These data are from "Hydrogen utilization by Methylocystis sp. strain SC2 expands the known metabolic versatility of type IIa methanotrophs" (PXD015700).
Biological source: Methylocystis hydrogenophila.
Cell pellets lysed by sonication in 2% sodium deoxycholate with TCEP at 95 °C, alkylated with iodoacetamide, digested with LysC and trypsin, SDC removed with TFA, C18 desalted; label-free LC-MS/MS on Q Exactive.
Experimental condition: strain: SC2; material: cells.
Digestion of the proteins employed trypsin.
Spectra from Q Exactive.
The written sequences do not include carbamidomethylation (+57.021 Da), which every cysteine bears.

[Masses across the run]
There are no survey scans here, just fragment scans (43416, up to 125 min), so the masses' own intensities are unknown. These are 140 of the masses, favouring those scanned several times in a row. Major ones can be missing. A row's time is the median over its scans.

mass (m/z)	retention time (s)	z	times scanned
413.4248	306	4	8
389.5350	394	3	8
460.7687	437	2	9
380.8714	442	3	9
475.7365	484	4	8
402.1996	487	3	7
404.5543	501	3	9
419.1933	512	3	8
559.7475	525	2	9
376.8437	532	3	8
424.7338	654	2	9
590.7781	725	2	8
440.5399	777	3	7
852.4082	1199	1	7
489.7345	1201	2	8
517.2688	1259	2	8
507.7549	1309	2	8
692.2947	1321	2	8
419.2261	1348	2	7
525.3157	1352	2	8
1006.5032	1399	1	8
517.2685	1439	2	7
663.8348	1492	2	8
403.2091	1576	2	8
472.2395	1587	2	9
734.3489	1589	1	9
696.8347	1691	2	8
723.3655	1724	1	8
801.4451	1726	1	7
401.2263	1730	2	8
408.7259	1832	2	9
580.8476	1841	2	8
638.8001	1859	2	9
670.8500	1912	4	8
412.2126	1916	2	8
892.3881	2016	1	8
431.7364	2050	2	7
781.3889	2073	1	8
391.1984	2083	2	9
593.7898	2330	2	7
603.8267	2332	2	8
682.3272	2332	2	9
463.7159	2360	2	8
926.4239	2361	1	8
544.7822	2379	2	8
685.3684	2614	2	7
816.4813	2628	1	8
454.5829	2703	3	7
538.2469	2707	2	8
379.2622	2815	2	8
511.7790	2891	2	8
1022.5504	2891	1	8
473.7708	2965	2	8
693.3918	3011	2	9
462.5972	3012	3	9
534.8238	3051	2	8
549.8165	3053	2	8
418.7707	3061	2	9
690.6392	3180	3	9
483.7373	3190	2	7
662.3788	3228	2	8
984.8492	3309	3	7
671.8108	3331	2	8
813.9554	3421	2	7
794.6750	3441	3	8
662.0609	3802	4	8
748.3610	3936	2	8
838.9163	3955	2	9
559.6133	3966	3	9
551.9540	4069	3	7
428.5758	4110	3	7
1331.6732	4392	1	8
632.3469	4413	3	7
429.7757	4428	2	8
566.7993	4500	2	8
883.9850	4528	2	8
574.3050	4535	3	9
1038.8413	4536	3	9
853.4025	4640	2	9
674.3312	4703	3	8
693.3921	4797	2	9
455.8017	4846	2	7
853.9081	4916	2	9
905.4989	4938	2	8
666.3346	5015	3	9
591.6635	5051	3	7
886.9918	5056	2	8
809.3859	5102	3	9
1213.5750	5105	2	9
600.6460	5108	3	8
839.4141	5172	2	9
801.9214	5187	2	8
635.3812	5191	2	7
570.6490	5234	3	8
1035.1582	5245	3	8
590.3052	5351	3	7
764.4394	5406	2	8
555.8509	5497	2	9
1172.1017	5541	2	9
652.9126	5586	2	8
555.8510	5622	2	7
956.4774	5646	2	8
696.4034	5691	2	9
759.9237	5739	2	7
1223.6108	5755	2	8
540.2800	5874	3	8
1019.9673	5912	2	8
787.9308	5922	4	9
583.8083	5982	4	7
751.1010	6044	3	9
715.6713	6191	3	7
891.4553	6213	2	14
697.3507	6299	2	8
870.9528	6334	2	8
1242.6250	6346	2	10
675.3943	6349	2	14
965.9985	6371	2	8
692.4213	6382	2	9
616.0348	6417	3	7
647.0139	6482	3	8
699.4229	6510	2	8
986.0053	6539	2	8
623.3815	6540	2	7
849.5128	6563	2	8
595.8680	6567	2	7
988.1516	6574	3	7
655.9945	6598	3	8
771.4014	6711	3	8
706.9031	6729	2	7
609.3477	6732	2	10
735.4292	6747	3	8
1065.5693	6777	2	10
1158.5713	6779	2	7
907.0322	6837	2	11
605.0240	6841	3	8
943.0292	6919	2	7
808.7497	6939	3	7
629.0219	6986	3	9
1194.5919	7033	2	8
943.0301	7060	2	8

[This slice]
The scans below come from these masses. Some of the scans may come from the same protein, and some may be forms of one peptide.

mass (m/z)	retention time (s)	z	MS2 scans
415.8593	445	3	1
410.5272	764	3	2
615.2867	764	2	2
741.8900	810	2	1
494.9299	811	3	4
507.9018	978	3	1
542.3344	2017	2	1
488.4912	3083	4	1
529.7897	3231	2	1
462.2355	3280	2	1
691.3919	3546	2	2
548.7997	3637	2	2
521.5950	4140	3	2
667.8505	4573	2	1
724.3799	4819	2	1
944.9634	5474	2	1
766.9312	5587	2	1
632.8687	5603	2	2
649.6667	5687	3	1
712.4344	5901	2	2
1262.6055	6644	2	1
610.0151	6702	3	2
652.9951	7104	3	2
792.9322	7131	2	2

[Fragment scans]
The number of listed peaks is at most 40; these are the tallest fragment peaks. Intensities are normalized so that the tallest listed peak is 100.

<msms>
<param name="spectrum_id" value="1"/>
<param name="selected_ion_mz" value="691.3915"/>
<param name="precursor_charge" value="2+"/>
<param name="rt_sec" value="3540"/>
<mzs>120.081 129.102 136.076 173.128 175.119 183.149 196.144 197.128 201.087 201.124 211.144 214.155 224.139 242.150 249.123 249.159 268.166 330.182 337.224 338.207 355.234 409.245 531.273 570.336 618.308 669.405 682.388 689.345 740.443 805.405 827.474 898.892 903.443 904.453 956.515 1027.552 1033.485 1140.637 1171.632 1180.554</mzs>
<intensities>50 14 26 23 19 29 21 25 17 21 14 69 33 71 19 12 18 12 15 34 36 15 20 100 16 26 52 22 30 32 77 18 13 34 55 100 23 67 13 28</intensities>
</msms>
Peptide call: QLIAESAVPQAVR
Est. probability: 99%
Close rivals: -
From: Anthranilate synthase component 1 (trpE, A0A3G8M4E3, Methylocystis rosea)
Labelled peaks: 175.119 = y1; 197.128 = int(VP); 201.087 = int(AE); 214.155 = a2; 224.139 = b2-H2O; 242.150 = b2; 268.166 = int(AVP); 337.224 = b3-H2O; 338.207 = b3-NH3; 355.234 = b3; 409.245 = b4-NH3; 570.336 = y5; 669.405 = y6; 682.388 = prec-H2O(2+); 740.443 = y7; 827.474 = y8; 956.515 = y9; 1027.552 = y10; 1140.637 = y11
Probable second peptide in the scan: VTFEDVAGVDEAK/2 at m/z 690.34, with 201.124 = b2; 618.308 = y6; 689.345 = y7; 903.443 = y9; 1033.485 = b10

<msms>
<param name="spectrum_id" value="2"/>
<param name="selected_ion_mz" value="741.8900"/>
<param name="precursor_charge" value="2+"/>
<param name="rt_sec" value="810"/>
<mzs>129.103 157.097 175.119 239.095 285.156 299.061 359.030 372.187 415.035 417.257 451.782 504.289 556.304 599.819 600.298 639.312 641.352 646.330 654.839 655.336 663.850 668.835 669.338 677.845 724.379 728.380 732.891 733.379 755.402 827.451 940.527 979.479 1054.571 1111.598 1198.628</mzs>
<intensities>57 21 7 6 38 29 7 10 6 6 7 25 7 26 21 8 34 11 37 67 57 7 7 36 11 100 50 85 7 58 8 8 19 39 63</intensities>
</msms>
Peptide call: GVQSGNLVSHSNRK
Est. probability: 99%
Close rivals: -
From: Large ribosomal subunit protein bL28 (rpmB, A0A3G8M5M3, Methylocystis rosea)
Labelled peaks: 129.103 = a2; 157.097 = b2; 285.156 = b3; 372.187 = b4; 417.257 = y3; 504.289 = y4; 556.304 = y10(2+); 599.819 = y11(2+); 639.312 = b7-NH3; 641.352 = y5; 654.839 = y12-H2O(2+); 655.336 = y12-NH3(2+); 663.850 = y12(2+); 668.835 = b13(2+); 669.338 = b13(2+) iso1; 728.380 = y6; 732.891 = prec-H2O(2+); 733.379 = prec-NH3(2+); 755.402 = b8; 827.451 = y7; 940.527 = y8; 979.479 = b10; 1054.571 = y9; 1111.598 = y10; 1198.628 = y11

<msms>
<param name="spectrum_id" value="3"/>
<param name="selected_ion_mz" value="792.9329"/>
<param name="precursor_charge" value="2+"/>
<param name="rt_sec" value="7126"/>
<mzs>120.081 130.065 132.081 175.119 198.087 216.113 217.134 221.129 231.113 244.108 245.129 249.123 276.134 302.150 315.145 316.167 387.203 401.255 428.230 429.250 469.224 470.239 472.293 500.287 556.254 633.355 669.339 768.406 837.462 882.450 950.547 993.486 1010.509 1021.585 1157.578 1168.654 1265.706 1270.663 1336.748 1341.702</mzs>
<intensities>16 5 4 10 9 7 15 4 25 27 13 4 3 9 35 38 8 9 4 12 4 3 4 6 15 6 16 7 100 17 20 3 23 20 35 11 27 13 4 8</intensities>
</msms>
Peptide call: FTAPFALPAFALYR
Est. probability: 99%
Close rivals: -
From: Anthranilate synthase component 1 (trpE, A0A3G8M4E3, Methylocystis rosea)
Labelled peaks: 120.081 = immonium F; 175.119 = y1; 217.134 = int(PF-CO); 221.129 = a2; 231.113 = b2-H2O; 245.129 = int(PF); 249.123 = b2; 302.150 = b3-H2O; 316.167 = int(APF); 387.203 = int(APFA); 429.250 = int(PFAL); 500.287 = int(PAFAL); 633.355 = y11(2+); 837.462 = y7; 950.547 = y8; 1021.585 = y9; 1168.654 = y10; 1265.706 = y11; 1336.748 = y12
Probable second peptide in the scan: GWALFQNVISYMR/2 at m/z 792.90, with 244.108 = b2; 315.145 = b3; 428.230 = b4; 469.224 = y3; 556.254 = y4; 669.339 = y5; 768.406 = y6; 882.450 = y7; 1010.509 = y8; 1157.578 = y9; 1270.663 = y10; 1341.702 = y11

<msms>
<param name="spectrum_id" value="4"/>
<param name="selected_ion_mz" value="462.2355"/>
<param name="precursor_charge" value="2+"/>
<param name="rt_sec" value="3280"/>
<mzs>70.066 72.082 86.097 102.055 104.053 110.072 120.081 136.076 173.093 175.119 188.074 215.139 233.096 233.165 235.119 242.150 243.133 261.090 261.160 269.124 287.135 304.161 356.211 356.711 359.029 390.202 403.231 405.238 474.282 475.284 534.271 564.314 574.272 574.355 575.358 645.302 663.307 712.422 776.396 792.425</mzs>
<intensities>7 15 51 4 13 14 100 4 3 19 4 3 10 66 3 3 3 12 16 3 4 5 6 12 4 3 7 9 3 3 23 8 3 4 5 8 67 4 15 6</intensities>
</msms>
Peptide call: FLEMVER
Est. probability: 99%
Close rivals: -
From: Anthranilate synthase component 1 (trpE, A0A3G8M4E3, Methylocystis rosea)
Labelled peaks: 72.082 = immonium V; 86.097 = immonium L/I; 102.055 = immonium E; 104.053 = immonium M; 120.081 = immonium F; 175.119 = y1; 215.139 = int(LE-CO); 233.096 = int(EM-CO); 233.165 = a2; 243.133 = int(LE); 261.090 = int(EM); 261.160 = b2; 287.135 = y2-NH3; 304.161 = y2; 390.202 = b3; 403.231 = y3; 534.271 = y4; 645.302 = y5-H2O; 663.307 = y5; 776.396 = y6

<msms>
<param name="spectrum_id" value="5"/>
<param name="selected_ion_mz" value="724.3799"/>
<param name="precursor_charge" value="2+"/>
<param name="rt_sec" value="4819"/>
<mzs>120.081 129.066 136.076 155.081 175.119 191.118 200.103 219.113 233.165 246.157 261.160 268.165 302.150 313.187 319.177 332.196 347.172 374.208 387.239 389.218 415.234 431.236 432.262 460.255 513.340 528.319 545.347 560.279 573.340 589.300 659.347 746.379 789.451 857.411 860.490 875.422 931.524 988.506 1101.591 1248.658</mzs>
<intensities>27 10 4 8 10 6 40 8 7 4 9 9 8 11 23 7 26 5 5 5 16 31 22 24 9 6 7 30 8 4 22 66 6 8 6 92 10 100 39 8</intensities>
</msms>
Peptide call: GAAFLLESVEGGAAR
Est. probability: 99%
Close rivals: -
From: Anthranilate synthase component 1 (trpE, A0A3G8M4E3, Methylocystis rosea)
Labelled peaks: 120.081 = immonium F; 129.066 = b2; 175.119 = y1; 191.118 = int(AF-CO); 200.103 = b3; 219.113 = int(AF); 233.165 = int(FL-CO); 246.157 = y2; 261.160 = int(FL); 319.177 = a4; 332.196 = int(AFL); 347.172 = b4; 431.236 = y5; 432.262 = a5; 460.255 = b5; 545.347 = a6; 560.279 = y6; 573.340 = b6; 659.347 = y7; 746.379 = y8; 857.411 = y9-H2O; 875.422 = y9; 988.506 = y10; 1101.591 = y11; 1248.658 = y12

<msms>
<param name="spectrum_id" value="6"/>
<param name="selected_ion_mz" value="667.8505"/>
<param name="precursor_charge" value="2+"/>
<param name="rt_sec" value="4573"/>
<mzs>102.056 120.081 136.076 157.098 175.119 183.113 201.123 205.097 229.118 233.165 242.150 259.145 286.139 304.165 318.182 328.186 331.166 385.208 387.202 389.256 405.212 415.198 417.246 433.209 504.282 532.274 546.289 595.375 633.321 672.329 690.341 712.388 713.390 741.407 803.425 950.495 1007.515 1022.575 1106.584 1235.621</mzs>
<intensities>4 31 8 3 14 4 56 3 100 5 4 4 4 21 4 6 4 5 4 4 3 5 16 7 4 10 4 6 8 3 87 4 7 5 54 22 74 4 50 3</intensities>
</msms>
Peptide call: VEVGFLGTDIER
Est. probability: 99%
Close rivals: -
From: HupE/UreJ family protein (EHO51_11265, A0A3G8M7V6, Methylocystis rosea)
Labelled peaks: 102.056 = immonium E; 120.081 = immonium F; 157.098 = int(VG); 175.119 = y1; 201.123 = a2; 205.097 = int(GF); 229.118 = b2; 286.139 = int(EVG); 304.165 = y2; 318.182 = int(GFL); 328.186 = b3; 385.208 = b4; 417.246 = y3; 433.209 = int(EVGF); 504.282 = a5; 532.274 = b5; 633.321 = y5; 672.329 = y6-H2O; 690.341 = y6; 803.425 = b8; 950.495 = y8; 1007.515 = y9; 1106.584 = y10; 1235.621 = y11

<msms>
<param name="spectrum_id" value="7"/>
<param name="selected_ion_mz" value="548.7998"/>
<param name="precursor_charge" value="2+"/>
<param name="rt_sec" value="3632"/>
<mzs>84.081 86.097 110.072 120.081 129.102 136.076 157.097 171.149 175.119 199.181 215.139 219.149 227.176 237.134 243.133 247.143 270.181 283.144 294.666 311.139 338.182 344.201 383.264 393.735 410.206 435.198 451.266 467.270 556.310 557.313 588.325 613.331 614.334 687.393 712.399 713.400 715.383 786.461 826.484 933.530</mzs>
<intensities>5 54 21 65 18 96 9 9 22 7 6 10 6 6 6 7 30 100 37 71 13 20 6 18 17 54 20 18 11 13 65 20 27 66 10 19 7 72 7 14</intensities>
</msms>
Peptide call: YFVVHLYR
Est. probability: 99%
Close rivals: -
From: a variant or close relative of Inositol monophosphatase (LMG27198_16790, A0A9W6GTB8, Methylocystis echinoides)
Labelled peaks: 86.097 = immonium L/I; 110.072 = immonium H; 120.081 = immonium F; 136.076 = immonium Y; 175.119 = y1; 219.149 = int(FV-CO); 237.134 = int(VH); 247.143 = int(FV); 283.144 = a2; 294.666 = y4(2+); 311.139 = b2; 338.182 = y2; 344.201 = y5(2+); 393.735 = y6(2+); 410.206 = b3; 451.266 = y3; 467.270 = y7(2+); 588.325 = y4; 687.393 = y5; 786.461 = y6; 933.530 = y7
Probable second peptide in the scan: GVLLVGPPGTGK/2 at m/z 547.83, with 157.097 = b2; 270.181 = b3; 383.264 = b4; 556.310 = y6; 613.331 = y7; 712.399 = y8

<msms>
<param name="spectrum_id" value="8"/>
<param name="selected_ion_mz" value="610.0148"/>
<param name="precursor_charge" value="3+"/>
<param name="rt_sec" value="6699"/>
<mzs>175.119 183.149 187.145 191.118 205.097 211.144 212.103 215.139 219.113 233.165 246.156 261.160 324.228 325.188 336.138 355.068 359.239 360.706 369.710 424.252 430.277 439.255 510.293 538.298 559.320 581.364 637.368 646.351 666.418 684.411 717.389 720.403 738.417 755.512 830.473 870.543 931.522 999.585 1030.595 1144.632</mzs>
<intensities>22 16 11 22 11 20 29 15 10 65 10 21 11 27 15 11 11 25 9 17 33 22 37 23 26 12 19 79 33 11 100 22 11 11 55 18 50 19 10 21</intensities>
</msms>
Peptide call: FLPNLVNVTLASEALAR
Est. probability: 99%
Close rivals: -
From: Large ribosomal subunit protein bL28 (rpmB, A0A3G8M5M3, Methylocystis rosea)
Labelled peaks: 175.119 = y1; 183.149 = int(LP-CO); 187.145 = int(TL-CO); 211.144 = int(LP); 212.103 = int(PN); 215.139 = int(TL); 233.165 = a2; 246.156 = y2; 261.160 = b2; 325.188 = int(LPN); 359.239 = y3; 424.252 = int(PNLV); 430.277 = y4; 538.298 = int(PNLVN); 559.320 = y5; 637.368 = int(PNLVNV); 646.351 = y6; 684.411 = b6; 717.389 = y7; 830.473 = y8; 931.522 = y9; 1030.595 = y10; 1144.632 = y11

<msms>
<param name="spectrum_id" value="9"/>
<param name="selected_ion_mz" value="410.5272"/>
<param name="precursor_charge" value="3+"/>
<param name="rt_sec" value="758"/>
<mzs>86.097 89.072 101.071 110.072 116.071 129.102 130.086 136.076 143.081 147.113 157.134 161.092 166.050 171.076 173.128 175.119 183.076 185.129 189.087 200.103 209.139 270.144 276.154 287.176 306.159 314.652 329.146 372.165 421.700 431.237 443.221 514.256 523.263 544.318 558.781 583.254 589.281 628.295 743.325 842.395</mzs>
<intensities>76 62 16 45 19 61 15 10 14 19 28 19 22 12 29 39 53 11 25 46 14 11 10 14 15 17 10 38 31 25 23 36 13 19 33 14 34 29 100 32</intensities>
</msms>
Peptide call: AQSTVDNAHMR
Est. probability: 99%
Close rivals: -
From: Inositol monophosphatase (LMG27198_16790, A0A9W6GTB8, Methylocystis echinoides)
Labelled peaks: 101.071 = immonium Q; 110.072 = immonium H; 161.092 = int(ST-CO); 171.076 = int(ST-H2O); 175.119 = y1; 183.076 = b2-NH3; 189.087 = int(ST); 200.103 = b2; 306.159 = y2; 314.652 = y5(2+); 329.146 = int(VDN); 372.165 = y6(2+); 421.700 = y7(2+); 443.221 = y3; 514.256 = y4; 628.295 = y5; 743.325 = y6; 842.395 = y7

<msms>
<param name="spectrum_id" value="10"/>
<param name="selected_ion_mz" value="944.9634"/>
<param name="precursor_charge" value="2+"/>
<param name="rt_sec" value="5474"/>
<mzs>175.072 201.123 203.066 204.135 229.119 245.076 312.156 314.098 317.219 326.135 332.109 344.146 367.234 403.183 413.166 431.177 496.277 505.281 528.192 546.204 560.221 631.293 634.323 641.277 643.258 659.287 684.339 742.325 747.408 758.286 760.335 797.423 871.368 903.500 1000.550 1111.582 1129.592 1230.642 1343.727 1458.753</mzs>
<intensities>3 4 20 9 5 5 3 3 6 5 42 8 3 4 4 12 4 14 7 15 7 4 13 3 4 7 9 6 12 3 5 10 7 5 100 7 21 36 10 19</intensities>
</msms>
Peptide call: SDEVDLTEPGVIEGMIGK
Est. probability: 99%
Close rivals: -
From: HupE/UreJ family protein (EHO51_11265, A0A3G8M7V6, Methylocystis rosea)
Labelled peaks: 175.072 = a2; 201.123 = int(EV-CO); 203.066 = b2; 204.135 = y2; 229.119 = int(EV); 245.076 = int(DE); 314.098 = b3-H2O; 317.219 = y3; 326.135 = int(DEV-H2O); 332.109 = b3; 344.146 = int(DEV); 367.234 = int(PGVI); 403.183 = a4; 413.166 = b4-H2O; 431.177 = b4; 496.277 = int(PGVIE); 505.281 = y5; 528.192 = b5-H2O; 546.204 = b5; 631.293 = a6; 634.323 = y6; 641.277 = b6-H2O; 659.287 = b6; 742.325 = b7-H2O; 747.408 = y7; 760.335 = b7; 871.368 = b8-H2O; 903.500 = y9; 1000.550 = y10; 1111.582 = y11-H2O; 1129.592 = y11; 1230.642 = y12; 1343.727 = y13; 1458.753 = y14

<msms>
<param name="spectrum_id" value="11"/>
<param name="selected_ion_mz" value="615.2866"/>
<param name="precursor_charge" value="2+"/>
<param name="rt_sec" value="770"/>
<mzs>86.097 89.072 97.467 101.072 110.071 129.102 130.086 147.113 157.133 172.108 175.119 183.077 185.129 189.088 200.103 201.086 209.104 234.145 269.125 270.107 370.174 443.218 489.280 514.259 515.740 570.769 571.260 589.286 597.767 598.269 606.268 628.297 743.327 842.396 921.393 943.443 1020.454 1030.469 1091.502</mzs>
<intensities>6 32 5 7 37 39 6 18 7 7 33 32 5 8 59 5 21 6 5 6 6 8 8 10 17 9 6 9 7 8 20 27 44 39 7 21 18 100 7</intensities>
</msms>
The same neutral mass as scan 9, in a different charge state and at about the same time. Recurring here: scan 9's b2, y1, y3, y4, y5, y6 and y7.
Peptide call: AQSTVDNAHMR
Est. probability: 99%
Close rivals: -
From: Inositol monophosphatase (LMG27198_16790, A0A9W6GTB8, Methylocystis echinoides)
Labelled peaks: 101.072 = immonium Q; 110.071 = immonium H; 172.108 = a2; 175.119 = y1; 183.077 = b2-NH3; 189.088 = int(ST); 200.103 = b2; 209.104 = int(AH); 269.125 = b3-H2O; 270.107 = b3-NH3; 370.174 = b4-H2O; 443.218 = y3; 514.259 = y4; 515.740 = y9(2+); 570.769 = y10-H2O(2+); 571.260 = y10-NH3(2+); 628.297 = y5; 743.327 = y6; 842.396 = y7; 943.443 = y8; 1030.469 = y9

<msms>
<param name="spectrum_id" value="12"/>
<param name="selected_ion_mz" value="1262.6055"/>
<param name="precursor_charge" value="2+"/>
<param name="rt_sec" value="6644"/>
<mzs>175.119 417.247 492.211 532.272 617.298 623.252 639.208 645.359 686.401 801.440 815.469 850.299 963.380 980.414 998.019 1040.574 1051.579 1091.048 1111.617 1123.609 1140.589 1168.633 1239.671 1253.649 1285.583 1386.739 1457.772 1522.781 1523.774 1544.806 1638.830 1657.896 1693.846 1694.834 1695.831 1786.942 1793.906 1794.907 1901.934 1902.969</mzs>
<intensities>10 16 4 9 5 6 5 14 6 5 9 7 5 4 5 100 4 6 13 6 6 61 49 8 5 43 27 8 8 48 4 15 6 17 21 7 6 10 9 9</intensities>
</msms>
Peptide call: VYDNMDELSAFAGAPQGILDLER
Est. probability: 99%
Close rivals: -
From: Glycosyltransferase family 1 protein (F7D13_12790, A0ABX6EMR8, Methylocystis rosea)
Labelled peaks: 175.119 = y1; 417.247 = y3; 492.211 = b4; 532.272 = y4; 623.252 = b5; 645.359 = y5; 815.469 = y7; 850.299 = b7-NH3; 963.380 = b8-NH3; 980.414 = b8; 1040.574 = y9; 1111.617 = y10; 1168.633 = y11; 1239.671 = y12; 1386.739 = y13; 1457.772 = y14; 1544.806 = y15; 1657.896 = y16; 1786.942 = y17; 1901.934 = y18
Probable second peptide in the scan: MLVGESLVGDGNEVAHIDLIMGPR/2 at m/z 1261.64, with 617.298 = b6; 686.401 = y6; 1051.579 = y9; 1693.846 = y16

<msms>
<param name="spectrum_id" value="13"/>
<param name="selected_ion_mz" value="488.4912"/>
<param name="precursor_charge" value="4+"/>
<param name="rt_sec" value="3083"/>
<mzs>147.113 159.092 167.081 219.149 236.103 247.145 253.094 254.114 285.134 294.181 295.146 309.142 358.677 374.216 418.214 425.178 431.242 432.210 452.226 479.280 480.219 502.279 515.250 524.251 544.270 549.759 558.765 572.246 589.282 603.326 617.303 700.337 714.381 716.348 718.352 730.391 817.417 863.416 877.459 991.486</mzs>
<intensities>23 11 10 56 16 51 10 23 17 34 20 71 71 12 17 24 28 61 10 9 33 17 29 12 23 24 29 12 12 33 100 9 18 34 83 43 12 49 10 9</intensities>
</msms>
Peptide call: HDNIHVFPSSVDTAHFK
Est. probability: 99%
Close rivals: -
From: Glycosyltransferase family 1 protein (F7D13_12790, A0ABX6EMR8, Methylocystis rosea)
Labelled peaks: 147.113 = y1; 219.149 = int(VF-CO); 247.145 = int(VF); 253.094 = b2; 285.134 = int(HF); 294.181 = y2; 309.142 = b5(2+); 358.677 = b6(2+); 425.178 = int(DTAH); 431.242 = y3; 432.210 = b7(2+); 452.226 = a4; 480.219 = b4; 502.279 = y4; 515.250 = b9-H2O(2+); 524.251 = b9(2+); 558.765 = b10-H2O(2+); 603.326 = y5; 617.303 = b11(2+); 700.337 = y6-H2O; 716.348 = b6; 718.352 = y6; 817.417 = y7; 863.416 = b7; 991.486 = y9

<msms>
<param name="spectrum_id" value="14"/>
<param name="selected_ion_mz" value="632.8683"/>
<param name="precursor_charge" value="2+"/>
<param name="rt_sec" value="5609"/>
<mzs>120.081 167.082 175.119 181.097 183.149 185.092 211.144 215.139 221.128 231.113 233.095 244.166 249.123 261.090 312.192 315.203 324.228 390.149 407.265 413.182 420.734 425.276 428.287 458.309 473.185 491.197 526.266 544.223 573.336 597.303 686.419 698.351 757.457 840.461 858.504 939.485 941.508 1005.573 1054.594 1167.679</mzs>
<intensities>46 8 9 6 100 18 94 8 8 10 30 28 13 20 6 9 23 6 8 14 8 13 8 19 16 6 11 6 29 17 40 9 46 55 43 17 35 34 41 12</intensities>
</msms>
Peptide call: PLLTPWELAPK
Est. probability: 99%
Close rivals: -
From: HupE/UreJ family protein (EHO51_11265, A0A3G8M7V6, Methylocystis rosea)
Labelled peaks: 183.149 = a2; 211.144 = b2; 215.139 = int(LT); 244.166 = y2; 312.192 = int(LTP); 315.203 = y3; 324.228 = b3; 407.265 = b4-H2O; 413.182 = int(PWE); 420.734 = y7(2+); 425.276 = b4; 428.287 = y4; 526.266 = int(PWEL); 597.303 = int(PWELA); 840.461 = y7; 941.508 = y8; 1054.594 = y9; 1167.679 = y10

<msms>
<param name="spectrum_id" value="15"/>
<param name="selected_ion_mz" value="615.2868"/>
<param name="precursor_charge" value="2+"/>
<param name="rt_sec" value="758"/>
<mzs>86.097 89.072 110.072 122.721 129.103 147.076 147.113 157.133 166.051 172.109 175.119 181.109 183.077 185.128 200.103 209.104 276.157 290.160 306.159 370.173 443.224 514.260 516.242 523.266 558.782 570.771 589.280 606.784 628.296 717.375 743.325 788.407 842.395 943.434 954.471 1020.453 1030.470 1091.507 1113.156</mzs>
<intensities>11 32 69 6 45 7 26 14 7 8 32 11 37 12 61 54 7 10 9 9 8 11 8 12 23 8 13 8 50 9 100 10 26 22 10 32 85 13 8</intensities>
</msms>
The same precursor as scan 11 and at about the same time. The peaks in common include scan 11's y1, y3, y4, y5, y6, y7, y8 and y9.
Peptide call: AQSTVDNAHMR
Est. probability: 99%
Close rivals: -
From: Inositol monophosphatase (LMG27198_16790, A0A9W6GTB8, Methylocystis echinoides)
Labelled peaks: 110.072 = immonium H; 172.109 = a2; 175.119 = y1; 181.109 = int(AH-CO); 183.077 = b2-NH3; 200.103 = b2; 209.104 = int(AH); 306.159 = y2; 370.173 = b4-H2O; 443.224 = y3; 514.260 = y4; 570.771 = y10-H2O(2+); 606.784 = prec-NH3(2+); 628.296 = y5; 743.325 = y6; 842.395 = y7; 943.434 = y8; 1030.470 = y9

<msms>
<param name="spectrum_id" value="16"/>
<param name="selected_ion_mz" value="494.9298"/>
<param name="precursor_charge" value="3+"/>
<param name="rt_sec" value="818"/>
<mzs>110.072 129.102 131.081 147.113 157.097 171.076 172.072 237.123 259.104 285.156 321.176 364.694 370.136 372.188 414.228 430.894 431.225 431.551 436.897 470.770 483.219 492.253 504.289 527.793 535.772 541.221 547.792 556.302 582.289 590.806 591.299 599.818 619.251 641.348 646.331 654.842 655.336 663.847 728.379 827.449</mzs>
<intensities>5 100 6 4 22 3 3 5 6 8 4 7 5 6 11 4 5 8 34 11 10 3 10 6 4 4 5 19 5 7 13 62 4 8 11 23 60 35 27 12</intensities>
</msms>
Same neutral mass as scan 2, at another charge and at about the same time. The peaks in common include scan 2's b4, y4, y5, y6, y7, y10(2+), y11(2+) and y12(2+).
Peptide call: GVQSGNLVSHSNRK
Est. probability: 99%
Close rivals: -
From: Large ribosomal subunit protein bL28 (rpmB, A0A3G8M5M3, Methylocystis rosea)
Labelled peaks: 110.072 = immonium H; 129.102 = a2; 147.113 = y1; 157.097 = b2; 172.072 = int(GN); 259.104 = int(SGN); 285.156 = b3; 321.176 = y5(2+); 364.694 = y6(2+); 372.188 = b4; 414.228 = y7(2+); 470.770 = y8(2+); 504.289 = y4; 527.793 = y9(2+); 547.792 = y10-NH3(2+); 556.302 = y10(2+); 591.299 = y11-NH3(2+); 599.818 = y11(2+); 641.348 = y5; 654.842 = y12-H2O(2+); 655.336 = y12-NH3(2+); 663.847 = y12(2+); 728.379 = y6; 827.449 = y7

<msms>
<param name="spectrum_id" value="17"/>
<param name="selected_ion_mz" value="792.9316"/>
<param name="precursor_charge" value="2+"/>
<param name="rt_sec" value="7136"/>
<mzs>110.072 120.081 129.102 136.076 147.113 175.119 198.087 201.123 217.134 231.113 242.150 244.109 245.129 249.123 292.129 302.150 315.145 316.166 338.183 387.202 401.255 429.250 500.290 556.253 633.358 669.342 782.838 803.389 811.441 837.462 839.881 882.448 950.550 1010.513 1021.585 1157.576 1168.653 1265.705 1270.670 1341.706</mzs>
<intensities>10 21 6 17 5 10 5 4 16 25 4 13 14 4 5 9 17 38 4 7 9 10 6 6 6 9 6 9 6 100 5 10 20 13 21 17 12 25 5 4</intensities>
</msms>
The same precursor as scan 3 and at about the same time. Recurring here: that scan's b2, y1, y7, y8, y9, y10, y11 and y11(2+).
Peptide call: FTAPFALPAFALYR
Est. probability: 99%
Close rivals: -
From: Anthranilate synthase component 1 (trpE, A0A3G8M4E3, Methylocystis rosea)
Labelled peaks: 120.081 = immonium F; 136.076 = immonium Y; 175.119 = y1; 217.134 = int(PF-CO); 231.113 = b2-H2O; 245.129 = int(PF); 249.123 = b2; 302.150 = b3-H2O; 316.166 = int(APF); 338.183 = y2; 387.202 = int(APFA); 429.250 = int(PFAL); 500.290 = int(PAFAL); 633.358 = y11(2+); 837.462 = y7; 950.550 = y8; 1021.585 = y9; 1168.653 = y10; 1265.705 = y11
Probable second peptide in the scan: GWALFQNVISYMR/2 at m/z 792.90, with 244.109 = b2; 315.145 = b3; 556.253 = y4; 669.342 = y5; 882.448 = y7; 1010.513 = y8; 1157.576 = y9; 1270.670 = y10; 1341.706 = y11

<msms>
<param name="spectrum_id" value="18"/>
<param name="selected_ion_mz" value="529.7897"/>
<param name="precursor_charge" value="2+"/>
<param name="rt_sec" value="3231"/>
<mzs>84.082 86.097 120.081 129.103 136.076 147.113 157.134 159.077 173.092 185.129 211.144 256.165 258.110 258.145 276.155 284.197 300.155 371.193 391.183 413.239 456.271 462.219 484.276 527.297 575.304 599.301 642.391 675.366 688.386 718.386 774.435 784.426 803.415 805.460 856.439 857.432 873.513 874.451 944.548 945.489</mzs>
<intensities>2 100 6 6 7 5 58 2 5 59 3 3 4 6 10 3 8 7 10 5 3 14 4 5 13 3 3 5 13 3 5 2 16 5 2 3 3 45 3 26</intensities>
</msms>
Peptide call: LAADLLADEK
Est. probability: 99%
Close rivals: -
From: Anthranilate synthase component 1 (trpE, A0A3G8M4E3, Methylocystis rosea)
Labelled peaks: 84.082 = immonium K-NH3; 86.097 = immonium L/I; 129.103 = y1-H2O; 147.113 = y1; 157.134 = a2; 185.129 = b2; 256.165 = b3; 258.110 = int(AAD); 258.145 = y2-H2O; 276.155 = y2; 300.155 = int(ADL); 371.193 = b4; 391.183 = y3; 413.239 = int(ADLL); 462.219 = y4; 484.276 = b5; 575.304 = y5; 688.386 = y6; 803.415 = y7; 856.439 = y8-H2O; 857.432 = y8-NH3; 874.451 = y8; 945.489 = y9

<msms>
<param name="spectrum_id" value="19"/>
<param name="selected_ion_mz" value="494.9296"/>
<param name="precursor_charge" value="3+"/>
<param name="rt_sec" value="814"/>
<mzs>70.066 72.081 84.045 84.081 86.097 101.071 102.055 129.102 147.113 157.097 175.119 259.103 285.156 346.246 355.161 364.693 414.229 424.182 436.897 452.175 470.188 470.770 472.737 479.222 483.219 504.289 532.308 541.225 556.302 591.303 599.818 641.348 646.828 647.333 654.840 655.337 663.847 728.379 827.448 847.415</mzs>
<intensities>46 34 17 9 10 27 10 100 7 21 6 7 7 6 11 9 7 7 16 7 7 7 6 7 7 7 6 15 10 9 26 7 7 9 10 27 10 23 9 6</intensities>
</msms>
The same precursor as scan 16 and at about the same time. The peaks in common include that scan's y6, y6(2+), y7, y7(2+), y8(2+), y10(2+), y11(2+) and y12(2+).
Peptide call: GVQSGNLVSHSNRK
Est. probability: 99%
Close rivals: -
From: Large ribosomal subunit protein bL28 (rpmB, A0A3G8M5M3, Methylocystis rosea)
Labelled peaks: 72.081 = immonium V; 84.045 = immonium Q-NH3; 84.081 = immonium K-NH3; 86.097 = immonium L/I; 101.071 = immonium Q; 129.102 = a2; 147.113 = y1; 157.097 = b2; 259.103 = int(SGN); 285.156 = b3; 355.161 = b4-NH3; 364.693 = y6(2+); 414.229 = y7(2+); 470.770 = y8(2+); 504.289 = y4; 556.302 = y10(2+); 591.303 = y11-NH3(2+); 599.818 = y11(2+); 641.348 = y5; 654.840 = y12-H2O(2+); 655.337 = y12-NH3(2+); 663.847 = y12(2+); 728.379 = y6; 827.448 = y7

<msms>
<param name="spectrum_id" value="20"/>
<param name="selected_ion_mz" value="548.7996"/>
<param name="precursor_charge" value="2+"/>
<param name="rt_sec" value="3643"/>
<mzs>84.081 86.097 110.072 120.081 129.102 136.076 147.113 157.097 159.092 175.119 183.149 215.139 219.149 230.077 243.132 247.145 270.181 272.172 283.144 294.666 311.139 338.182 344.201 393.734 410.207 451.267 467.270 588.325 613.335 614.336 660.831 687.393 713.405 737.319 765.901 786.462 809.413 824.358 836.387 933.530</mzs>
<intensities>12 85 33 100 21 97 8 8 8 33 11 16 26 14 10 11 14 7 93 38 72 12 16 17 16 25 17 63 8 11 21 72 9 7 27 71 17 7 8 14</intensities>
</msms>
Same precursor as scan 7 and at about the same time. Recurring here: scan 7's y4, y4(2+), y5, y5(2+), y6, y6(2+), y7 and y7(2+).
Peptide call: YFVVHLYR
Est. probability: 99%
Close rivals: -
From: a variant or close relative of Inositol monophosphatase (LMG27198_16790, A0A9W6GTB8, Methylocystis echinoides)
Labelled peaks: 86.097 = immonium L/I; 110.072 = immonium H; 120.081 = immonium F; 136.076 = immonium Y; 175.119 = y1; 219.149 = int(FV-CO); 247.145 = int(FV); 283.144 = a2; 294.666 = y4(2+); 311.139 = b2; 338.182 = y2; 344.201 = y5(2+); 393.734 = y6(2+); 410.207 = b3; 451.267 = y3; 467.270 = y7(2+); 588.325 = y4; 687.393 = y5; 786.462 = y6; 933.530 = y7

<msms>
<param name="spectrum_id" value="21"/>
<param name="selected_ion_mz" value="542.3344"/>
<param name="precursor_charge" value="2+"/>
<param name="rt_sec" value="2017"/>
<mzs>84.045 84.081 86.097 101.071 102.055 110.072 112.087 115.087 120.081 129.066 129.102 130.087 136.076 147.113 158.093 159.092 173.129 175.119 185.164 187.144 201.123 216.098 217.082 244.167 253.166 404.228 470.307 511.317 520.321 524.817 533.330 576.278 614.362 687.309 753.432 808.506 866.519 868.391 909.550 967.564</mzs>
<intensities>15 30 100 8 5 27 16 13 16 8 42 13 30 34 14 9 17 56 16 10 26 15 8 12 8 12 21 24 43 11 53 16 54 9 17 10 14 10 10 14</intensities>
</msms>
Peptide call: VTIRPIAGTR
Est. probability: 99%
Close rivals: -
From: Anthranilate synthase component 1 (trpE, A0A3G8M4E3, Methylocystis rosea)
Labelled peaks: 86.097 = immonium L/I; 101.071 = int(AG-CO); 112.087 = immonium R-NH3; 129.066 = int(AG); 158.093 = y1-NH3; 173.129 = a2; 175.119 = y1; 201.123 = b2; 404.228 = y4; 470.307 = b4; 533.330 = prec-H2O(2+); 614.362 = y6; 753.432 = y7-NH3; 808.506 = b8; 866.519 = y8-NH3; 909.550 = b9; 967.564 = y9-NH3

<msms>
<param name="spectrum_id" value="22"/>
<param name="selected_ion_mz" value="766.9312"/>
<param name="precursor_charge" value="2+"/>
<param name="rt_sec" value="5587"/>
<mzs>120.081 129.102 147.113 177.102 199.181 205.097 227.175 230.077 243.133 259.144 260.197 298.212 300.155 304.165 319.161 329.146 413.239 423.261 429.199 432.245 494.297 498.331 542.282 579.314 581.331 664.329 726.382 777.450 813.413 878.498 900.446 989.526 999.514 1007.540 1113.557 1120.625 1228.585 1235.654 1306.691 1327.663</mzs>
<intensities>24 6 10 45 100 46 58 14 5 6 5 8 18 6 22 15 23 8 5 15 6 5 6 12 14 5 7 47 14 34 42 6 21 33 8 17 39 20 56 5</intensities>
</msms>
Peptide call: unidentified

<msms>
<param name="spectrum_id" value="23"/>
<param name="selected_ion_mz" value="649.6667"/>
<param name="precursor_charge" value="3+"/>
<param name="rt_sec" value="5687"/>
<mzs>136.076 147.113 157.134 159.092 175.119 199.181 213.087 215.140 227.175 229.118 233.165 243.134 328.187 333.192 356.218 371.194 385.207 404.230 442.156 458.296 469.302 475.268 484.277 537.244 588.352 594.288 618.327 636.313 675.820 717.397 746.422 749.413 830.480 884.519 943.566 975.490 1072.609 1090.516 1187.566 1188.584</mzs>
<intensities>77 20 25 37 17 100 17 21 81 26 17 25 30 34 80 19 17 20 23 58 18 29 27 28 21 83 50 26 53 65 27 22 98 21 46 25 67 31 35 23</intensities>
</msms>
Peptide call: LDIVGVYPDNESAVAAWK
Est. probability: 98%
Close rivals: -
From: Inositol monophosphatase (LMG27198_16790, A0A9W6GTB8, Methylocystis echinoides)
Labelled peaks: 136.076 = immonium Y; 147.113 = y1; 159.092 = immonium W; 229.118 = b2; 328.187 = int(DIV); 333.192 = y2; 385.207 = int(DIVG); 404.230 = y3; 475.268 = y4; 537.244 = y10-NH3(2+); 594.288 = y11(2+); 675.820 = y12(2+); 975.490 = y9; 1090.516 = y10; 1187.566 = y11
Probable second peptide in the scan: LLEILVCPLTK/2 at m/z 649.89, with 227.175 = b2; 356.218 = b3; 458.296 = y4; 469.302 = b4; 618.327 = y5; 717.397 = y6; 830.480 = y7; 943.566 = y8; 1072.609 = y9

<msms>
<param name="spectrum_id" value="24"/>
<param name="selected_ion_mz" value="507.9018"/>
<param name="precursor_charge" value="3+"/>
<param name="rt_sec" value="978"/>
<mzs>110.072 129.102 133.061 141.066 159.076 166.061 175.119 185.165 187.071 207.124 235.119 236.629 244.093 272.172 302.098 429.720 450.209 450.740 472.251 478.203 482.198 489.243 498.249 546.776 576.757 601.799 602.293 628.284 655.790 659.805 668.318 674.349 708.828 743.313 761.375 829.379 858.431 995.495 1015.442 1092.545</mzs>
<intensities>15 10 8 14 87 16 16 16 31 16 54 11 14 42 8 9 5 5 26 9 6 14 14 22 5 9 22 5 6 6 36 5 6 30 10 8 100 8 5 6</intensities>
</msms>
Peptide call: none found

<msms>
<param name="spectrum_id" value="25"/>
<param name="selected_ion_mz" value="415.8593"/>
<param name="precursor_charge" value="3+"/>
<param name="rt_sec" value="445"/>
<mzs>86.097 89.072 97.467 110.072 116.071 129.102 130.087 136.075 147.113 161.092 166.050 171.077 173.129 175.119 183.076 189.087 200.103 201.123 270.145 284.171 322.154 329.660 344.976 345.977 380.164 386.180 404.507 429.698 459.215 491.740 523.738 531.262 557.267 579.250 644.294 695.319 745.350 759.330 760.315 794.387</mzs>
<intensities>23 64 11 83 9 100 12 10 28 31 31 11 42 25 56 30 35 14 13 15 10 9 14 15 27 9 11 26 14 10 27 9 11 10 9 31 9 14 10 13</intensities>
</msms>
Relative to scan 9, the neutral mass is about 16.00 Da heavier. Recurring here: that scan's b2 and y1. Moved by the same mass, divided by the ion's charge: scan 9's y2 to 322.154, y3 to 459.215, y5 to 644.294, y6(2+) to 380.164, y7(2+) to 429.698.
Peptide call: AQSTVDNAHM[Oxidation]R
Est. probability: 99%
Close rivals: -
From: Inositol monophosphatase (LMG27198_16790, A0A9W6GTB8, Methylocystis echinoides)
Labelled peaks: 110.072 = immonium H; 175.119 = y1; 183.076 = b2-NH3; 200.103 = b2; 322.154 = y2; 380.164 = y6(2+); 429.698 = y7(2+); 459.215 = y3; 491.740 = y9-CH4SO(2+); 523.738 = y9(2+); 579.250 = y10-NH3(2+); 644.294 = y5; 695.319 = y6-CH4SO; 794.387 = y7-CH4SO

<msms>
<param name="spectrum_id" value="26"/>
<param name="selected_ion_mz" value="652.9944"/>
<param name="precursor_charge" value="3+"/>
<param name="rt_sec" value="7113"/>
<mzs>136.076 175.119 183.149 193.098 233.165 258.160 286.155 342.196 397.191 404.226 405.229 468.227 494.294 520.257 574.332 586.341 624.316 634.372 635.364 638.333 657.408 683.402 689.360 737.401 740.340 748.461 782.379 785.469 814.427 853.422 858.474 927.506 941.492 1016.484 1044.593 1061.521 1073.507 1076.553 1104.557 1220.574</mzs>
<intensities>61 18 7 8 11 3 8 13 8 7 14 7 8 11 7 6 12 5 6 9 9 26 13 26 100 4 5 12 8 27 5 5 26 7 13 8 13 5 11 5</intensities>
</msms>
Peptide call: LPPMAAGVFGYLGYDMVR
Est. probability: 99%
Close rivals: -
From: Anthranilate synthase component 1 (trpE, A0A3G8M4E3, Methylocystis rosea)
Labelled peaks: 136.076 = immonium Y; 175.119 = y1; 183.149 = a2; 397.191 = int(PPMA); 405.229 = y3; 468.227 = int(PPMAA); 520.257 = y4; 638.333 = b7; 737.401 = b8; 740.340 = y6; 853.422 = y7; 941.492 = b10; 1016.484 = y8; 1073.507 = y9; 1076.553 = a11; 1104.557 = b11; 1220.574 = y10

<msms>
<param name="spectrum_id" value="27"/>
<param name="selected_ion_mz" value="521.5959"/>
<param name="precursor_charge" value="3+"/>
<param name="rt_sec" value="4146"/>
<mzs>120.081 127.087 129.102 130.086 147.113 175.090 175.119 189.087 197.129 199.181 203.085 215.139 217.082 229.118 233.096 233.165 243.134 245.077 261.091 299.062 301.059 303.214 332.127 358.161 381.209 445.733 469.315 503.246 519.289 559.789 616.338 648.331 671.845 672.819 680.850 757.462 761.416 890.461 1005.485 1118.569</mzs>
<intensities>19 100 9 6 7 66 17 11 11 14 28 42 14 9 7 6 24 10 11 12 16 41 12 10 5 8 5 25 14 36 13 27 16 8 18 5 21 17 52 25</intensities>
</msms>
Peptide call: AMEIIDELETDKR
Est. probability: 99%
Close rivals: -
From: Anthranilate synthase component 1 (trpE, A0A3G8M4E3, Methylocystis rosea)
Labelled peaks: 175.090 = a2; 175.119 = y1; 189.087 = int(TD-CO); 203.085 = b2; 215.139 = int(EI-CO); 217.082 = int(TD); 229.118 = int(ID); 233.096 = int(ME-CO); 243.134 = int(EI); 245.077 = int(DE); 261.091 = int(ME); 303.214 = y2; 332.127 = b3; 358.161 = int(IDE); 381.209 = y6(2+); 445.733 = y7(2+); 503.246 = y8(2+); 519.289 = y4; 559.789 = y9(2+); 648.331 = y5; 671.845 = y11-H2O(2+); 680.850 = y11(2+); 761.416 = y6; 890.461 = y7; 1005.485 = y8; 1118.569 = y9

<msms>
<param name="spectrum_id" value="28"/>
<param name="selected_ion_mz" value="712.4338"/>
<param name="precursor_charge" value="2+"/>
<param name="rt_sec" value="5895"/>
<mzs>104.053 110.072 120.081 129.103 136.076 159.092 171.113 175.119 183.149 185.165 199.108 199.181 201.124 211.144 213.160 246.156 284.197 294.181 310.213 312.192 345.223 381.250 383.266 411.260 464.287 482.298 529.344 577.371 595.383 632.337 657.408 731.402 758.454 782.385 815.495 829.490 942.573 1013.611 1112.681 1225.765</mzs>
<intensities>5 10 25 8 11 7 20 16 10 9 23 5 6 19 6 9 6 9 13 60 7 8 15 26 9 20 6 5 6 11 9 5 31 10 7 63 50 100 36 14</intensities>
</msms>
Peptide call: no reliable match

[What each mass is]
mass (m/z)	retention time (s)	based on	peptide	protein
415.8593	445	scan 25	AQSTVDNAHM[Oxidation]R	Inositol monophosphatase (A0A9W6GTB8)
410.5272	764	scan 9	AQSTVDNAHMR	Inositol monophosphatase (A0A9W6GTB8)
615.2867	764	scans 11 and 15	AQSTVDNAHMR	Inositol monophosphatase (A0A9W6GTB8)
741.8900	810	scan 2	GVQSGNLVSHSNRK	rpmB
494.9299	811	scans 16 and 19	GVQSGNLVSHSNRK	rpmB
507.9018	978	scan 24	unknown	-
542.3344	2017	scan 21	VTIRPIAGTR	trpE
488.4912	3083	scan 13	HDNIHVFPSSVDTAHFK	Glycosyltransferase family 1 protein (A0ABX6EMR8)
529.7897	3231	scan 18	LAADLLADEK	trpE
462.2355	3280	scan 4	FLEMVER	trpE
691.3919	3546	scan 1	QLIAESAVPQAVR	trpE
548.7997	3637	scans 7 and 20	YFVVHLYR	a variant or close relative of Inositol monophosphatase (A0A9W6GTB8)
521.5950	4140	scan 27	AMEIIDELETDKR	trpE
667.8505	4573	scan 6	VEVGFLGTDIER	HupE/UreJ family protein (A0A3G8M7V6)
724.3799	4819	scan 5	GAAFLLESVEGGAAR	trpE
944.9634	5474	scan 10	SDEVDLTEPGVIEGMIGK	HupE/UreJ family protein (A0A3G8M7V6)
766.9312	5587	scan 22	unknown	-
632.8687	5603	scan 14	PLLTPWELAPK	HupE/UreJ family protein (A0A3G8M7V6)
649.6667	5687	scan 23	LDIVGVYPDNESAVAAWK	Inositol monophosphatase (A0A9W6GTB8)
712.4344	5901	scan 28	unknown	-
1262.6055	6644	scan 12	VYDNMDELSAFAGAPQGILDLER	Glycosyltransferase family 1 protein (A0ABX6EMR8)
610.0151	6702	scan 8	FLPNLVNVTLASEALAR	rpmB
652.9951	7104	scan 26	LPPMAAGVFGYLGYDMVR	trpE
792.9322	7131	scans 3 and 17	FTAPFALPAFALYR	trpE

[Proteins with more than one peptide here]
- Scans 1, 3, 4, 5, 17, 18, 21, 26 and 27: 8 peptides of Anthranilate synthase component 1 (trpE, A0A3G8M4E3, Methylocystis rosea). These scans cover residues 49-63, 110-140, 237-243, 262-275, 312-321, 333-342 and 419-431 of its 509 residues.
- Scans 2, 8, 16 and 19: 2 peptides of Large ribosomal subunit protein bL28 (rpmB, A0A3G8M5M3, Methylocystis rosea). These scans cover residues 11-24 and 29-45 of its 97 residues.
- Scans 6, 10 and 14: 3 peptides of HupE/UreJ family protein (EHO51_11265, A0A3G8M7V6, Methylocystis rosea). These scans cover residues 44-55, 64-81 and 189-199 of its 380 residues.
- Scans 7, 9, 11, 15, 20, 23 and 25: 3 peptides of Inositol monophosphatase (LMG27198_16790, A0A9W6GTB8, Methylocystis echinoides) or of its close relatives.
- Scans 12 and 13: 2 peptides of Glycosyltransferase family 1 protein (F7D13_12790, A0ABX6EMR8, Methylocystis rosea). These scans cover residues 15-37 and 61-77 of its 275 residues.